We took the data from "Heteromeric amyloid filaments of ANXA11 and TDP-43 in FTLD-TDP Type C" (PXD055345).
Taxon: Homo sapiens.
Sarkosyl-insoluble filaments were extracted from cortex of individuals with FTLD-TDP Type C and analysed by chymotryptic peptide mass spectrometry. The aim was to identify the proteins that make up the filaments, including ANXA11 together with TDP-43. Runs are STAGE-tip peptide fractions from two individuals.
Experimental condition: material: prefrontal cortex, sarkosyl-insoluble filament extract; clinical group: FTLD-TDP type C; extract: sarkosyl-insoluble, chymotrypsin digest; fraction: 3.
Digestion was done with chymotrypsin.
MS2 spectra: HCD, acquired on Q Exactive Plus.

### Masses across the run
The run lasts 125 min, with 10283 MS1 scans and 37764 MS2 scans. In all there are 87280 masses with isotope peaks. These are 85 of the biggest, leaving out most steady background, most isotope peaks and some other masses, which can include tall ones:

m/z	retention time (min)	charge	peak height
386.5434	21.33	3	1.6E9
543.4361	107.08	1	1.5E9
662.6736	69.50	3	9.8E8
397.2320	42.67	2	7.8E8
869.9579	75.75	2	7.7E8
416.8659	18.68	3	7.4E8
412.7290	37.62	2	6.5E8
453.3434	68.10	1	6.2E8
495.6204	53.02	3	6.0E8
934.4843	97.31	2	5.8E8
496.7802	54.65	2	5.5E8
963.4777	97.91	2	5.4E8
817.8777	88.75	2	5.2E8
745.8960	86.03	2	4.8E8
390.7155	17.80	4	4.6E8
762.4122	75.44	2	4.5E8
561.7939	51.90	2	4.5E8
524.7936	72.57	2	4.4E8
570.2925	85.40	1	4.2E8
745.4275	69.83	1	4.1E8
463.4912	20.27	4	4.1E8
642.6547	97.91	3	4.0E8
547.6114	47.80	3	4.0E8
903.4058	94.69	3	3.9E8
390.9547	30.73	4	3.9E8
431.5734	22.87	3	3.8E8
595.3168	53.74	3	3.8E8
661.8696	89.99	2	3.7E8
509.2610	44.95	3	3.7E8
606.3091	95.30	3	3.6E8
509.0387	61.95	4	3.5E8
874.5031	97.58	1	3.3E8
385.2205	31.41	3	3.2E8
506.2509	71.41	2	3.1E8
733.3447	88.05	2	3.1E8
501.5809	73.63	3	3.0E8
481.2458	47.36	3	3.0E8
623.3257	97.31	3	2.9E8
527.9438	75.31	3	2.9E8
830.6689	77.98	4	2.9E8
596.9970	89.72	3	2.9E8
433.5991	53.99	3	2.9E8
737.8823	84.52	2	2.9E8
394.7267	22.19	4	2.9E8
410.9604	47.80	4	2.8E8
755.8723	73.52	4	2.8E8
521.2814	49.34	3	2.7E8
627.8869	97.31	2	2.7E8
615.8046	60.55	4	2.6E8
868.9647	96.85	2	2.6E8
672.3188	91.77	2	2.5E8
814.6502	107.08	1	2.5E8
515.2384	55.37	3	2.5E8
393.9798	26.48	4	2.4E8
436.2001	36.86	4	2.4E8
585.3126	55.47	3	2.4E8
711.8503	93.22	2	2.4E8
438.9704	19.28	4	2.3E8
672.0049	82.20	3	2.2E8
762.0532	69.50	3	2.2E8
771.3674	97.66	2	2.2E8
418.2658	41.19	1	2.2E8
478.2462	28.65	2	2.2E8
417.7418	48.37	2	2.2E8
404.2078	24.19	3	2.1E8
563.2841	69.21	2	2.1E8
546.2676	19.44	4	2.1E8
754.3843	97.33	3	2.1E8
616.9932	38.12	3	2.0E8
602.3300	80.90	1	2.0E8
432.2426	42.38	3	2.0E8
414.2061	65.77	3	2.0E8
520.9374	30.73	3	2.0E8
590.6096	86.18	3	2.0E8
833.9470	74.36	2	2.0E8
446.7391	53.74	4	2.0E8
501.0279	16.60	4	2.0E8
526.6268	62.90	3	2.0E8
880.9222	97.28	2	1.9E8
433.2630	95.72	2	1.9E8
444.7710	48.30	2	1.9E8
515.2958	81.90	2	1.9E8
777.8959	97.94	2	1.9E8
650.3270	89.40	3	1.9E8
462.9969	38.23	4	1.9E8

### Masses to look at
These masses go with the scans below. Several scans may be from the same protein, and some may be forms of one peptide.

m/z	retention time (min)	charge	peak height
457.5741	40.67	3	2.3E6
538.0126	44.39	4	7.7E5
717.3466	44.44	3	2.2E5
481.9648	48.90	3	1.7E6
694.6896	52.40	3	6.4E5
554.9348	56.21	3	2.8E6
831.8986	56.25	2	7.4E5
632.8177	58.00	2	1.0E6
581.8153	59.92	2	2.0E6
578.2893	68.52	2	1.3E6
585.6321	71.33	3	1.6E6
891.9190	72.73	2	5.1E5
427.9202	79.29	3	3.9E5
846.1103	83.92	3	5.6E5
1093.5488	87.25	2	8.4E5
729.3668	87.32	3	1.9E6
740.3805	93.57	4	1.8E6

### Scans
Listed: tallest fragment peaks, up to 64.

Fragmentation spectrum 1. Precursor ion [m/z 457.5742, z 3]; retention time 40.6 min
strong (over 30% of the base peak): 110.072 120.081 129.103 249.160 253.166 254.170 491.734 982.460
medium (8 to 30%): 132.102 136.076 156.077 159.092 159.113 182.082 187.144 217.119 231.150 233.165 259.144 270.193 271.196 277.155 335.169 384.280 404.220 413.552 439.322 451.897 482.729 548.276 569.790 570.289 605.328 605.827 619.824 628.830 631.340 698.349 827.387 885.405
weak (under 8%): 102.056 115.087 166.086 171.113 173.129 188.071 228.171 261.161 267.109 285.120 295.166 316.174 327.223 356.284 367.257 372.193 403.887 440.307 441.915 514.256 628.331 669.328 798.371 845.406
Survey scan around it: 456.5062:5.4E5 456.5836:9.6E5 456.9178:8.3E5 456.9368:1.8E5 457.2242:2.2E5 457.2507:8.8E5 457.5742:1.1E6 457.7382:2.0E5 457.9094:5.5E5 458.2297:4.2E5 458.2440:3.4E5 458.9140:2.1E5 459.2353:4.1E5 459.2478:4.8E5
Peak labels: 156.08 (y(1)), 285.12 (y(2)), 669.33 (y(5)), 335.17 (y(5)^2+), 798.37 (y(6)), 885.41 (y(7)), 982.46 (y(8)), 491.73 (y(8)^2+), 548.28 (y(9)^2+), 267.11 (y(2)-H2O), 482.73 (y(8)-H2O^2+), 259.14 (b(2)-NH3), 451.90 (parent-NH3^3+), 698.35 (internal-PSELRD), 102.06 (imm. E), 110.07 (imm. H), 120.08 (imm. F)
Candidate peptides:
1. KFLPSELRDEH (secure)

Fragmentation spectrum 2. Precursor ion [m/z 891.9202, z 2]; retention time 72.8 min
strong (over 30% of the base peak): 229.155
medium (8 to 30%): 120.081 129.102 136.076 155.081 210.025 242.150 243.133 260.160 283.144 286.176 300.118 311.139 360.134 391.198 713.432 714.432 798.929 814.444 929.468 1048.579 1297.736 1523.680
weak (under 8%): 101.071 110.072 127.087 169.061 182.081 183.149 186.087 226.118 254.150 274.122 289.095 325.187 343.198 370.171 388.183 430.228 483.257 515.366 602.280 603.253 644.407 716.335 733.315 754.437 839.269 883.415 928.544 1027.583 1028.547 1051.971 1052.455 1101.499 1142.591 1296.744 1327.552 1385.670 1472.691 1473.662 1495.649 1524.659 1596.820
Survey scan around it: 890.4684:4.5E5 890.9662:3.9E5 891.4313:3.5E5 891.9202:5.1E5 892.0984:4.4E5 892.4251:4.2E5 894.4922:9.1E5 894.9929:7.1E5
Peak labels: 260.16 (y(2)), 814.44 (y(7)), 929.47 (y(8)), 1028.55 (y(9)), 1142.59 (y(10)), 1385.67 (y(12)), 1472.69 (y(13)), 311.14 (b(2)), 1327.55 (b(11)), 1523.68 (b(13)), 242.15 (y(2)-H2O), 243.13 (y(2)-NH3), 283.14 (a(2)), 370.17 (a(3)), 883.42 (parent-NH3^2+), 325.19 (internal-PVQ), 101.07 (imm. Q), 120.08 (imm. F), 136.08 (imm. Y)
Candidate peptides:
1. FYSDQNVDSRDPVQL (secure)

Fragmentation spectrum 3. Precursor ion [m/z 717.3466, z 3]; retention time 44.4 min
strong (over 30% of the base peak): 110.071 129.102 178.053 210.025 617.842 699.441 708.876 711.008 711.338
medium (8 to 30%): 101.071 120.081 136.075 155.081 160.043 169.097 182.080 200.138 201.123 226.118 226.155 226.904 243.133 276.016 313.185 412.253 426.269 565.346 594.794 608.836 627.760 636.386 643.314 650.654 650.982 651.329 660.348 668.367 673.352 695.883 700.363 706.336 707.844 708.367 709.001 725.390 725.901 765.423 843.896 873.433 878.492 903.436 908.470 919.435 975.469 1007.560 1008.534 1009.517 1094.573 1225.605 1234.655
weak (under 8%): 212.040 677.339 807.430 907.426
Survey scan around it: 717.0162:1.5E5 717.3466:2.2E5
Peak labels: 182.08 (y(1)), 565.35 (y(4)), 636.39 (y(5)), 765.42 (y(6)), 878.49 (y(7)), 1007.56 (y(8)), 1094.57 (y(9)), 1225.61 (y(10)), 677.34 (y(11)^2+), 975.47 (y(16)^2+), 627.76 (b(11)-NH3^2+), 101.07 (a(1)), 711.01 (parent-H2O^3+), 711.34 (parent-NH3^3+), 110.07 (imm. H), 136.08 (imm. Y)
Candidate peptides:
1. QAHKNC(+57.02)GQMSEIEAKVRY at M+1 (probable)
2. QAHKN(+0.98)C(+57.02)GQMSEIEAKVRY (outside chance)
The 1 Da shift has two readings: isotope or deamidation.

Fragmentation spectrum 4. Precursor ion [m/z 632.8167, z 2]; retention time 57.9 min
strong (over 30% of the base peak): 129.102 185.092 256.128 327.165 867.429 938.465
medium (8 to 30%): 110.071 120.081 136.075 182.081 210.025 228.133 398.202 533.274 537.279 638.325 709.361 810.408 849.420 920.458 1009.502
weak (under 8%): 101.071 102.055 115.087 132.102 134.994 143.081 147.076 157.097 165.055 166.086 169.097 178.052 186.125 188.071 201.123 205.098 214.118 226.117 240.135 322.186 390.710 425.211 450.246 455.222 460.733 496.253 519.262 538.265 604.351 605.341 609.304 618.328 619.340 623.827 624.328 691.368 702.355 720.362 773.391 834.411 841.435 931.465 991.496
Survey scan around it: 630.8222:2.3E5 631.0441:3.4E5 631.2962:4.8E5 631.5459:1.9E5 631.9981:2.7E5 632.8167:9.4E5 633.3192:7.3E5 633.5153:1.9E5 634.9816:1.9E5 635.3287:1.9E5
Peak labels: 166.09 (y(1)), 322.19 (y(2)), 450.25 (y(3)), 537.28 (y(4)), 638.33 (y(5)), 709.36 (y(6)), 810.41 (y(7)), 867.43 (y(8)), 938.47 (y(9)), 1009.50 (y(10)), 185.09 (b(2)), 256.13 (b(3)), 327.17 (b(4)), 398.20 (b(5)), 455.22 (b(6)), 519.26 (y(4)-H2O), 849.42 (y(8)-H2O), 425.21 (y(8)-H2O^2+), 920.46 (y(9)-H2O), 460.73 (y(9)-H2O^2+), 991.50 (y(10)-H2O), 496.25 (y(10)-H2O^2+), 538.27 (b(7)-H2O), 157.10 (a(2)), 228.13 (a(3)), 115.09 (internal-AA-CO), 143.08 (internal-AA), 214.12 (internal-AAA), 101.07 (imm. Q), 120.08 (imm. F)
Candidate peptides:
1. (+42.01)-AAAAAGTATSQRF (secure)

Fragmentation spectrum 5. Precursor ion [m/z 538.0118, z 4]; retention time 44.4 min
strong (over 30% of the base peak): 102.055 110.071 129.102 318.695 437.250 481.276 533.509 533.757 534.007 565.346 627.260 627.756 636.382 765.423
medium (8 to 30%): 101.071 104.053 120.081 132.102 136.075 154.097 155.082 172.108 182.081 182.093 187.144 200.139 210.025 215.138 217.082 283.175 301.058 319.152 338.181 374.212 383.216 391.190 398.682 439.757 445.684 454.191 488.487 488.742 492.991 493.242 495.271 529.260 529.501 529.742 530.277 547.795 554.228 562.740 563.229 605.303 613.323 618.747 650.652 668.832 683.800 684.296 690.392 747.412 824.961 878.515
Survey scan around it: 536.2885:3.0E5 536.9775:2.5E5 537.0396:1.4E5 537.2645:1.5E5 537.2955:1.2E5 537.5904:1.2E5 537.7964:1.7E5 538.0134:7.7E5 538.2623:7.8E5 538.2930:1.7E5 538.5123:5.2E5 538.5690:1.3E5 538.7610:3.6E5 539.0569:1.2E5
Peak labels: 182.08 (y(1)), 338.18 (y(2)), 437.25 (y(3)), 565.35 (y(4)), 283.18 (y(4)^2+), 636.38 (y(5)), 318.70 (y(5)^2+), 765.42 (y(6)), 383.22 (y(6)^2+), 878.52 (y(7)), 439.76 (y(7)^2+), 547.80 (y(9)^2+), 613.32 (y(10)^2+), 650.65 (y(16)^3+), 398.68 (b(7)^2+), 747.41 (y(6)-H2O), 374.21 (y(6)-H2O^2+), 495.27 (y(8)-H2O^2+), 668.83 (y(11)-NH3^2+), 182.09 (b(2)-H2O), 319.15 (b(3)-H2O), 454.19 (b(8)-NH3^2+), 562.74 (b(10)-H2O^2+), 563.23 (b(10)-NH3^2+), 627.26 (b(11)-H2O^2+), 627.76 (b(11)-NH3^2+), 683.80 (b(12)-H2O^2+), 684.30 (b(12)-NH3^2+), 101.07 (a(1)), 172.11 (a(2)), 533.51 (parent-H2O^4+), 533.76 (parent-NH3^4+), 200.14 (internal-AK), 217.08 (internal-SE), 102.06 (imm. E), 104.05 (imm. M), 110.07 (imm. H), 136.08 (imm. Y), 534.01 (parent-NH3^4+ isotope)
Candidate peptides:
1. QAHKNC(+57.02)GQMSEIEAKVRY (secure)

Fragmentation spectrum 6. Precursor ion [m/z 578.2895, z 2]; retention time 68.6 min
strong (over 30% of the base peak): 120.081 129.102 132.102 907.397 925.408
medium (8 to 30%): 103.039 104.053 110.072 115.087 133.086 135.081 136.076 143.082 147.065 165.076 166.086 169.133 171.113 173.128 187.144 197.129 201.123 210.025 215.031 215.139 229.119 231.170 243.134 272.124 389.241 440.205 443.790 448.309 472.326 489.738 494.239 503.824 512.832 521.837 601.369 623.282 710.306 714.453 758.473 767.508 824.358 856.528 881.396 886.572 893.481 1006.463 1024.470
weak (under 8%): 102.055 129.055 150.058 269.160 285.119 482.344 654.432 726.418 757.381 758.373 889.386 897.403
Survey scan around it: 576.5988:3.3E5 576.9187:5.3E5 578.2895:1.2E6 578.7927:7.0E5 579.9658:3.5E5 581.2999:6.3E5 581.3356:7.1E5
Peak labels: 132.10 (y(1)), 231.17 (y(2)), 389.24 (y(4)), 494.24 (b(4)), 623.28 (b(5)), 710.31 (b(6)), 824.36 (b(8)), 925.41 (b(9)), 1024.47 (b(10)), 907.40 (b(9)-H2O), 1006.46 (b(10)-H2O), 102.06 (imm. E), 104.05 (imm. M), 120.08 (imm. F)
Candidate peptides:
1. KSFMESGGTVL (secure)

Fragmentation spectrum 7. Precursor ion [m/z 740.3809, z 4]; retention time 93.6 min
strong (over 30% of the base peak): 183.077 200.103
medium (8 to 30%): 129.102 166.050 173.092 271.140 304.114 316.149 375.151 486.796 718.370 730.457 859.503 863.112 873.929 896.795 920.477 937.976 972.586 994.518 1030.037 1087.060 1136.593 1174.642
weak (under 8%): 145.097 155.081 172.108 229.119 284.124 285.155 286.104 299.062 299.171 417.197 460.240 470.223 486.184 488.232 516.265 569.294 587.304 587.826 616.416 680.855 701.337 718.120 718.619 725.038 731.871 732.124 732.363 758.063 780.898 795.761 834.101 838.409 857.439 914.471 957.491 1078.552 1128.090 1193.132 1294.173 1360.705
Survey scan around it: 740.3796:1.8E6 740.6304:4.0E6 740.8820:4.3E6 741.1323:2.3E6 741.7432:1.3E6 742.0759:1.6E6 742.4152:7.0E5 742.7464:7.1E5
Peak labels: 616.42 (y(5)), 730.46 (y(6)), 859.50 (y(7)), 972.59 (y(8)), 486.80 (y(8)^2+), 1174.64 (y(10)), 587.83 (y(10)^2+), 1360.71 (y(12)), 680.86 (y(12)^2+), 780.90 (y(14)^2+), 838.41 (y(15)^2+), 873.93 (y(16)^2+), 937.98 (y(17)^2+), 994.52 (y(18)^2+), 1030.04 (y(19)^2+), 1087.06 (y(20)^2+), 725.04 (y(20)^3+), 1136.59 (y(21)^2+), 758.06 (y(21)^3+), 1193.13 (y(22)^2+), 795.76 (y(22)^3+), 834.10 (y(23)^3+), 1294.17 (y(24)^2+), 863.11 (y(24)^3+), 896.80 (y(25)^3+), 920.48 (y(26)^3+), 200.10 (b(2)), 271.14 (b(3)), 1078.55 (y(20)-NH3^2+), 1128.09 (y(21)-NH3^2+), 183.08 (b(2)-NH3), 172.11 (a(2)), 145.10 (internal-AT-CO), 155.08 (internal-AT-H2O), 173.09 (internal-AT), 229.12 (internal-DL), 285.16 (internal-VNA), 286.10 (internal-TSD-H2O), 299.17 (internal-NAI), 304.11 (internal-TSD), 316.15 (internal-SDL), 375.15 (internal-ATSD), 417.20 (internal-TSDL)
Candidate peptides:
1. AQATSDLVNAIKADAEGESDLENSRKLL (secure)

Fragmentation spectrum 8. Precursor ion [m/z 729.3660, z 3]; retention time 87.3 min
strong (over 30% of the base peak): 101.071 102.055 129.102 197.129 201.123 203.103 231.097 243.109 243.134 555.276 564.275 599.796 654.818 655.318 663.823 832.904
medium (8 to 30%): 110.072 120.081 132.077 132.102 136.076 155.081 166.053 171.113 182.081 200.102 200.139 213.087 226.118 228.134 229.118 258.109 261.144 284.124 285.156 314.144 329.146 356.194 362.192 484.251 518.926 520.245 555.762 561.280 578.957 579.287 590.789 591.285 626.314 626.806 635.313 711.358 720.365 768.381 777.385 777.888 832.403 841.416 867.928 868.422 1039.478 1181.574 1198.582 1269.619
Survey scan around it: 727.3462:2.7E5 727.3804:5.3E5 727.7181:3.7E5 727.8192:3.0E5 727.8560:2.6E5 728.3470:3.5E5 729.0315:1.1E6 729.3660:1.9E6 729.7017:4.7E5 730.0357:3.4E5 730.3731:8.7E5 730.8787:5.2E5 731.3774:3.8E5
Peak labels: 132.10 (y(1)), 261.14 (y(2)), 362.19 (y(3)), 258.11 (b(2)), 329.15 (b(3)), 564.28 (b(10)^2+), 1198.58 (b(11)), 599.80 (b(11)^2+), 1269.62 (b(12)), 635.31 (b(12)^2+), 663.82 (b(13)^2+), 720.37 (b(14)^2+), 777.39 (b(15)^2+), 841.42 (b(16)^2+), 243.13 (y(2)-H2O), 1039.48 (b(9)-NH3), 520.25 (b(9)-NH3^2+), 555.28 (b(10)-H2O^2+), 555.76 (b(10)-NH3^2+), 590.79 (b(11)-H2O^2+), 591.29 (b(11)-NH3^2+), 626.31 (b(12)-H2O^2+), 626.81 (b(12)-NH3^2+), 654.82 (b(13)-H2O^2+), 711.36 (b(14)-H2O^2+), 768.38 (b(15)-H2O^2+), 832.40 (b(16)-H2O^2+), 832.90 (b(16)-NH3^2+), 867.93 (b(17)-H2O^2+), 868.42 (b(17)-NH3^2+), 101.07 (a(1)), 171.11 (internal-GL), 200.10 (internal-AQ), 200.14 (internal-LN-CO), 203.10 (internal-TE-CO), 213.09 (internal-TE-H2O), 228.13 (internal-LN), 231.10 (internal-TE), 243.11 (internal-NQ), 285.16 (internal-GLN), 314.14 (internal-NQA), 356.19 (internal-LNQ), 102.06 (imm. E), 655.32 (b(13)-H2O^2+ isotope), 777.89 (b(15)^2+ isotope)
Candidate peptides:
1. QEAQSRLNEAAAGLNQAATEL at M+1 (secure)

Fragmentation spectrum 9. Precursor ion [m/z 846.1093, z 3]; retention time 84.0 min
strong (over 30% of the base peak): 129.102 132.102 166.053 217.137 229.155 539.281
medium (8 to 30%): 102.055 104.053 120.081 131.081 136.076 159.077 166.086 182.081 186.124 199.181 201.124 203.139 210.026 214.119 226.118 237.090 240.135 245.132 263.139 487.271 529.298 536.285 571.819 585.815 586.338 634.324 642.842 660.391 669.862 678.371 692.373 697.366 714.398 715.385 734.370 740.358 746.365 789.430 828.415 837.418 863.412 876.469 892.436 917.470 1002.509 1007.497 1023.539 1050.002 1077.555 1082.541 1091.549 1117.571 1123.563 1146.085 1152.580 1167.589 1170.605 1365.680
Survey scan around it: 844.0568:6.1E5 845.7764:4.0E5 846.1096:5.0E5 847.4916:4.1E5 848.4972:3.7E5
Peak labels: 132.10 (y(1)), 203.14 (y(2)), 660.39 (y(6)), 789.43 (y(7)), 876.47 (y(8)), 1023.54 (y(9)), 1152.58 (y(10)), 1365.68 (y(12)), 1146.09 (y(20)^2+), 245.13 (b(2)), 487.27 (b(4)), 586.34 (b(5)), 714.40 (b(6)), 536.29 (b(9)^2+), 585.82 (b(10)^2+), 642.84 (b(11)^2+), 692.37 (b(12)^2+), 1002.51 (b(17)^2+), 1123.56 (b(19)^2+), 697.37 (b(6)-NH3), 634.32 (b(11)-NH3^2+), 217.14 (a(2)), 102.06 (imm. E), 104.05 (imm. M), 120.08 (imm. F)
Candidate peptides:
1. MIKNVQKNDVNVEFSEKELSAL at M+1 (secure)

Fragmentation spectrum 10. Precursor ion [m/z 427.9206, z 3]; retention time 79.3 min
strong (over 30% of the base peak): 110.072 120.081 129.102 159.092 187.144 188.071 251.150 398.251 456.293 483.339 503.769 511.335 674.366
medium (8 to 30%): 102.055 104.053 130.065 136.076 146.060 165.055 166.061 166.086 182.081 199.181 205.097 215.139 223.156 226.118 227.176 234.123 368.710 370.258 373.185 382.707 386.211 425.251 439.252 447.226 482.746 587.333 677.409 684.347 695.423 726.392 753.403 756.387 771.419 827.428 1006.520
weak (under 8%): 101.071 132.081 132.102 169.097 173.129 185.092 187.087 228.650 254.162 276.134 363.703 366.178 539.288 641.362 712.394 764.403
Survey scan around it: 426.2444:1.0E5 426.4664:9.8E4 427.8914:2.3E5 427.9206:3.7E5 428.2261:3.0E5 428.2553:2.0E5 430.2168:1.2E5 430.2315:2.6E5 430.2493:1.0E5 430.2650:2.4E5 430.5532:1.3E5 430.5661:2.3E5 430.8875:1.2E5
Peak labels: 132.10 (y(1)), 456.29 (y(4)), 228.65 (y(4)^2+), 587.33 (y(5)), 674.37 (y(6)), 771.42 (y(7)), 386.21 (y(7)^2+), 398.25 (b(4)), 511.34 (b(5)), 695.42 (b(7)), 753.40 (y(7)-H2O), 677.41 (b(7)-H2O), 370.26 (a(4)), 483.34 (a(5)), 104.05 (imm. M)
Candidate peptides:
1. RLGALPSMPRAL (secure)

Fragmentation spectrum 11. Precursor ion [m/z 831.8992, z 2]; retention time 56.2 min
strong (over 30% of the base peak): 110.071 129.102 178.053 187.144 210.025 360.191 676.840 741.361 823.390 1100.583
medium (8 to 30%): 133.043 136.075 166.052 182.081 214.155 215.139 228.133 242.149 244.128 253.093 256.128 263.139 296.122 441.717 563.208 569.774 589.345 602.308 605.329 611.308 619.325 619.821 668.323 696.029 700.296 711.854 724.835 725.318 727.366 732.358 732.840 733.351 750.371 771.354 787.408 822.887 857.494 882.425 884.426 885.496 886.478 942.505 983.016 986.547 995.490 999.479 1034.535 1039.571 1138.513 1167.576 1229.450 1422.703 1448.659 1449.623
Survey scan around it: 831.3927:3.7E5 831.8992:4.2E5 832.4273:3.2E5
Peak labels: 182.08 (y(1)), 563.21 (y(4)), 1448.66 (y(12)), 724.84 (y(12)^2+), 215.14 (b(2)), 602.31 (b(5)), 885.50 (b(8)), 986.55 (b(9)), 1100.58 (b(10)), 619.33 (b(11)^2+), 676.84 (b(12)^2+), 741.36 (b(13)^2+), 668.32 (b(12)-NH3^2+), 732.36 (b(13)-H2O^2+), 187.14 (a(2)), 822.89 (parent-H2O^2+), 823.39 (parent-NH3^2+), 253.09 (internal-HD), 110.07 (imm. H), 133.04 (imm. C(cam)), 136.08 (imm. Y)
Candidate peptides:
1. TIC(+57.02)ARIGITNHDEY (secure)

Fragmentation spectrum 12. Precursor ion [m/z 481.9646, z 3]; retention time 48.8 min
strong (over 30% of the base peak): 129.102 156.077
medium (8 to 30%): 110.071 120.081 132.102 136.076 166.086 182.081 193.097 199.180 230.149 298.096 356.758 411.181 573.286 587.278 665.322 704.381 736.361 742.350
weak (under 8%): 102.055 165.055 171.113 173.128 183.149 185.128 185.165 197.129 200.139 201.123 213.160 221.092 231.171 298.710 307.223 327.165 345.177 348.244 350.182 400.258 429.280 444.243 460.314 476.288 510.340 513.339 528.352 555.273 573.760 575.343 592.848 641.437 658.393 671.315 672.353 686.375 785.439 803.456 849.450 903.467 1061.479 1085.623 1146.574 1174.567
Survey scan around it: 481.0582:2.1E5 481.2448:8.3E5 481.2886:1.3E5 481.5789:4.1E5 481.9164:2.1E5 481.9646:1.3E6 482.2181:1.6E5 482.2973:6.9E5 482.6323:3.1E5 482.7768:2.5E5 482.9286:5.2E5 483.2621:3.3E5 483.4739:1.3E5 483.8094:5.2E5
Peak labels: 132.10 (y(1)), 231.17 (y(2)), 460.31 (y(4)), 575.34 (y(5)), 704.38 (y(6)), 803.46 (y(7)), 658.39 (y(12)^2+), 230.15 (b(2)), 429.28 (b(4)), 528.35 (b(5)), 641.44 (b(6)), 1085.62 (b(10)), 213.16 (y(2)-H2O), 686.38 (y(6)-H2O), 785.44 (y(7)-H2O), 510.34 (b(5)-H2O), 476.29 (parent-NH3^3+), 102.06 (imm. E)
Candidate peptides:
1. KTAKVLVEDTKVL (secure)

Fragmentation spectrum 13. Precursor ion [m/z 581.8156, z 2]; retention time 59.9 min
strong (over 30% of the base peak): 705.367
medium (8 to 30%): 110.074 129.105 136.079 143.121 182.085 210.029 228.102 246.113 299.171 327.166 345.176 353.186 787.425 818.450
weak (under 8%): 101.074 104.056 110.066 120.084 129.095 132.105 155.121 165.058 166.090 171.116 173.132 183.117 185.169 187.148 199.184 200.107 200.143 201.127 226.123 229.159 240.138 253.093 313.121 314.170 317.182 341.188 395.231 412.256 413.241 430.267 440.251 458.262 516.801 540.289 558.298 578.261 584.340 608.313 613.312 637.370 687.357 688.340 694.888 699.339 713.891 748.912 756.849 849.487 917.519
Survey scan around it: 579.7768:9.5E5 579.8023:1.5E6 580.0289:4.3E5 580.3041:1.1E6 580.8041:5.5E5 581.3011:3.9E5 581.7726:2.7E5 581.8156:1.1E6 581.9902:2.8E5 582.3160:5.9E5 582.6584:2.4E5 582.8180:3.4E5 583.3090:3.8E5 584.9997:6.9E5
Peak labels: 608.31 (y(5)), 705.37 (y(6)), 353.19 (y(6)^2+), 818.45 (y(7)), 917.52 (y(8)), 345.18 (b(4)), 458.26 (b(5)), 687.36 (y(6)-H2O), 688.34 (y(6)-NH3), 327.17 (b(4)-H2O), 440.25 (b(5)-H2O), 317.18 (a(4)), 430.27 (a(5)), 540.29 (internal-PSAQR)
Candidate peptides:
1. SGTVLPSAQRF (probable)

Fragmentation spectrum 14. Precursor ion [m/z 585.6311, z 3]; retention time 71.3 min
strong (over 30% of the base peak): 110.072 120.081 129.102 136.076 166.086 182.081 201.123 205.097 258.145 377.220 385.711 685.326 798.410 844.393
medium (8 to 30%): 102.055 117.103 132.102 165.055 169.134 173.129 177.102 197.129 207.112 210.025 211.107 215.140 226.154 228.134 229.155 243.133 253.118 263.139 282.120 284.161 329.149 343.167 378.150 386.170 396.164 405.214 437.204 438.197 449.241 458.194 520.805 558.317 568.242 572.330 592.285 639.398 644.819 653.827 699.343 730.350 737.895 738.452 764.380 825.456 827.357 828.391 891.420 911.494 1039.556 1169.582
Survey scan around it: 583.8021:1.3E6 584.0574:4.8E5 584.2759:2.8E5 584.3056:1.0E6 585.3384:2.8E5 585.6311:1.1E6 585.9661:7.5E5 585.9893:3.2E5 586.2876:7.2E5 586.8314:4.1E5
Peak labels: 166.09 (y(1)), 253.12 (y(2)), 449.24 (y(4)), 730.35 (y(7)), 844.39 (y(8)), 764.38 (y(14)^2+), 228.13 (b(2)), 685.33 (b(6)), 343.17 (b(6)^2+), 798.41 (b(7)), 911.49 (b(8)), 1169.58 (b(11)), 653.83 (b(12)^2+), 211.11 (b(2)-NH3), 644.82 (b(12)-H2O^2+), 169.13 (internal-PV-CO), 197.13 (internal-PV), 282.12 (internal-GSH), 284.16 (internal-PVS), 396.16 (internal-NGSH), 110.07 (imm. H), 120.08 (imm. F)
Candidate peptides:
1. VQARDDILNGSHPVSF (secure)

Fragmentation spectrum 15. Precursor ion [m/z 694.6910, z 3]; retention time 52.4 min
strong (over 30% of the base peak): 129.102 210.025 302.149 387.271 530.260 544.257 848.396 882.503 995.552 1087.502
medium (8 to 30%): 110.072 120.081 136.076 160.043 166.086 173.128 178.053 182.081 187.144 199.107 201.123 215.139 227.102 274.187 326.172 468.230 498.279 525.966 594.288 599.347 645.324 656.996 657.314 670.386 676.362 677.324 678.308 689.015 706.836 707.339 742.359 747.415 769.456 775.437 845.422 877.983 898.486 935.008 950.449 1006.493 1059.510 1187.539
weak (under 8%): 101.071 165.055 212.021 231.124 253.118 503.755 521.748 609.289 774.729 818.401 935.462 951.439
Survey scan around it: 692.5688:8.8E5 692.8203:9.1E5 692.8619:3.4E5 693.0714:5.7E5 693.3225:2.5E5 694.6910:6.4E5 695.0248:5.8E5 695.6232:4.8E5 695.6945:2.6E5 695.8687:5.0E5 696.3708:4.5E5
Peak labels: 387.27 (y(3)), 599.35 (y(5)), 670.39 (y(6)), 769.46 (y(7)), 995.55 (y(9)), 498.28 (y(9)^2+), 950.45 (b(8)), 1087.50 (b(9)), 544.26 (b(9)^2+), 706.84 (b(12)^2+), 742.36 (b(13)^2+), 848.40 (b(15)^2+), 1059.51 (a(9)), 689.02 (parent-NH3^3+), 199.11 (internal-PE-CO), 227.10 (internal-PE), 326.17 (internal-PEV), 609.29 (internal-PEVAPD), 110.07 (imm. H), 136.08 (imm. Y), 707.34 (b(12)^2+ isotope)
Candidate peptides:
1. RAC(+57.02)KEAAYHPEVAPDVRL (probable)

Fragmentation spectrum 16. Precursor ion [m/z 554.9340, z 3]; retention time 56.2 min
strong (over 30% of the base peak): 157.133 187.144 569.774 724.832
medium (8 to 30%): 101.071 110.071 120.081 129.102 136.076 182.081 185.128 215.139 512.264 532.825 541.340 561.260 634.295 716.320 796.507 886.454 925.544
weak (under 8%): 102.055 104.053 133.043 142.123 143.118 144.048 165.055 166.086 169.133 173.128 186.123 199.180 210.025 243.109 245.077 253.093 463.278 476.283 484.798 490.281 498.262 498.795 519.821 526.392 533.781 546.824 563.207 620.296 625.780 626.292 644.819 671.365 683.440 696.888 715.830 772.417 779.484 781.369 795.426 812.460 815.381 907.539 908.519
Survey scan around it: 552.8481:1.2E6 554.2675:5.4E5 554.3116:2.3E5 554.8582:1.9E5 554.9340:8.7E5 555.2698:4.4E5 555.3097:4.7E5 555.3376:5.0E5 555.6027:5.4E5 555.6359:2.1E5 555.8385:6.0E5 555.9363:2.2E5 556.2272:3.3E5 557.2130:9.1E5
Same neutral mass as scan 11, at another charge and at about the same time. Recurring here: scan 11's b(2), y(1), y(4) and y(12)^2+.
Peak labels: 182.08 (y(1)), 563.21 (y(4)), 644.82 (y(11)^2+), 724.83 (y(12)^2+), 781.37 (y(13)^2+), 215.14 (b(2)), 772.42 (b(7)), 715.83 (y(12)-H2O^2+), 716.32 (y(12)-NH3^2+), 187.14 (a(2)), 102.06 (imm. E), 110.07 (imm. H), 133.04 (imm. C(cam)), 136.08 (imm. Y)
Candidate peptides:
1. TIC(+57.02)ARIGITNHDEY (probable)

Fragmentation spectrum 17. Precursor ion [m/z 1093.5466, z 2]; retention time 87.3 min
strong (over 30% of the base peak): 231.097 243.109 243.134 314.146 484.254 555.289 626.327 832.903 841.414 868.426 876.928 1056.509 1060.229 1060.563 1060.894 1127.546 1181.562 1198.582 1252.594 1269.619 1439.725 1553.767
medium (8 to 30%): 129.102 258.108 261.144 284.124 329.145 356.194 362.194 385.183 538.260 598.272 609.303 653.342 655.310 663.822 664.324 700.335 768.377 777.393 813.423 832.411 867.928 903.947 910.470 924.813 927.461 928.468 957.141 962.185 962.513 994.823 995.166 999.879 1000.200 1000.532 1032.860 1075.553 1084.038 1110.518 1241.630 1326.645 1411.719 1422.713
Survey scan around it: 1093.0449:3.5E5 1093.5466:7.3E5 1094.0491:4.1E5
Peak labels: 261.14 (y(2)), 362.19 (y(3)), 258.11 (b(2)), 329.15 (b(3)), 700.34 (b(6)), 813.42 (b(7)), 927.46 (b(8)), 1056.51 (b(9)), 1127.55 (b(10)), 1198.58 (b(11)), 1269.62 (b(12)), 1326.65 (b(13)), 663.82 (b(13)^2+), 1439.73 (b(14)), 1553.77 (b(15)), 777.39 (b(15)^2+), 841.41 (b(16)^2+), 876.93 (b(17)^2+), 243.13 (y(2)-H2O), 1110.52 (b(10)-NH3), 1181.56 (b(11)-NH3), 1252.59 (b(12)-NH3), 655.31 (b(13)-NH3^2+), 1422.71 (b(14)-NH3), 768.38 (b(15)-H2O^2+), 832.41 (b(16)-H2O^2+), 832.90 (b(16)-NH3^2+), 867.93 (b(17)-H2O^2+), 868.43 (b(17)-NH3^2+), 903.95 (b(18)-NH3^2+), 1241.63 (a(12)), 1084.04 (parent-H2O^2+), 231.10 (internal-TE), 243.11 (internal-NQ), 314.15 (internal-NQA), 356.19 (internal-LNQ), 385.18 (internal-NQAA), 664.32 (b(13)^2+ isotope), 928.47 (b(8) isotope)
Candidate peptides:
1. QEAQSRLNEAAAGLNQAATEL at M+1 (secure)

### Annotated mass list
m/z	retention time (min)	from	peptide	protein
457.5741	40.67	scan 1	KFLPSELRDEH	TLN1
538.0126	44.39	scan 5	QAHKNC(+57.02)GQMSEIEAKVRY	TLN1
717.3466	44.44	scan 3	QAHKNC(+57.02)GQMSEIEAKVRY at M+1	TLN1
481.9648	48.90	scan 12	KTAKVLVEDTKVL	TLN1
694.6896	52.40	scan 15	RAC(+57.02)KEAAYHPEVAPDVRL	TLN1
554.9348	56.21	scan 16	TIC(+57.02)ARIGITNHDEY	TLN1
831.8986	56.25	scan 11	TIC(+57.02)ARIGITNHDEY	TLN1
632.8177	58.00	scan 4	(+42.01)-AAAAAGTATSQRF	SUGT1
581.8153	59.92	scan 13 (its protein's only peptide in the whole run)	SGTVLPSAQRF	LGALS9B (or a close relative) (rests on one peptide)
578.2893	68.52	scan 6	KSFMESGGTVL	SUGT1
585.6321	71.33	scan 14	VQARDDILNGSHPVSF	TLN1 (or a close relative)
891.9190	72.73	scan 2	FYSDQNVDSRDPVQL	TLN1 (or a close relative)
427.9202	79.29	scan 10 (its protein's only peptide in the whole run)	RLGALPSMPRAL	SIK3 (rests on one peptide)
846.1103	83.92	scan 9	MIKNVQKNDVNVEFSEKELSAL at M+1	SUGT1
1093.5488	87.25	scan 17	QEAQSRLNEAAAGLNQAATEL at M+1	TLN1
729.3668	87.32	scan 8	QEAQSRLNEAAAGLNQAATEL at M+1	TLN1
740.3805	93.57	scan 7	AQATSDLVNAIKADAEGESDLENSRKLL	TLN1

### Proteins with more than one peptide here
- Scans 1, 2, 3, 5, 7, 8, 11, 12, 14, 15, 16 and 17: 9 peptides of Talin-1 (TLN1, Q9Y490). These scans cover residues 114-127, 198-212, 217-232, 281-298, 830-857, 1236-1256, 2021-2033, 2217-2234 and 2531-2541 of its 2541 residues. 2 of the peptides could also come from a close relative.
- Scans 4, 6 and 9: 3 peptides of Protein SGT1 homolog (SUGT1, Q9Y2Z0). These scans cover residues 2-14, 188-209 and 330-340 of its 365 residues.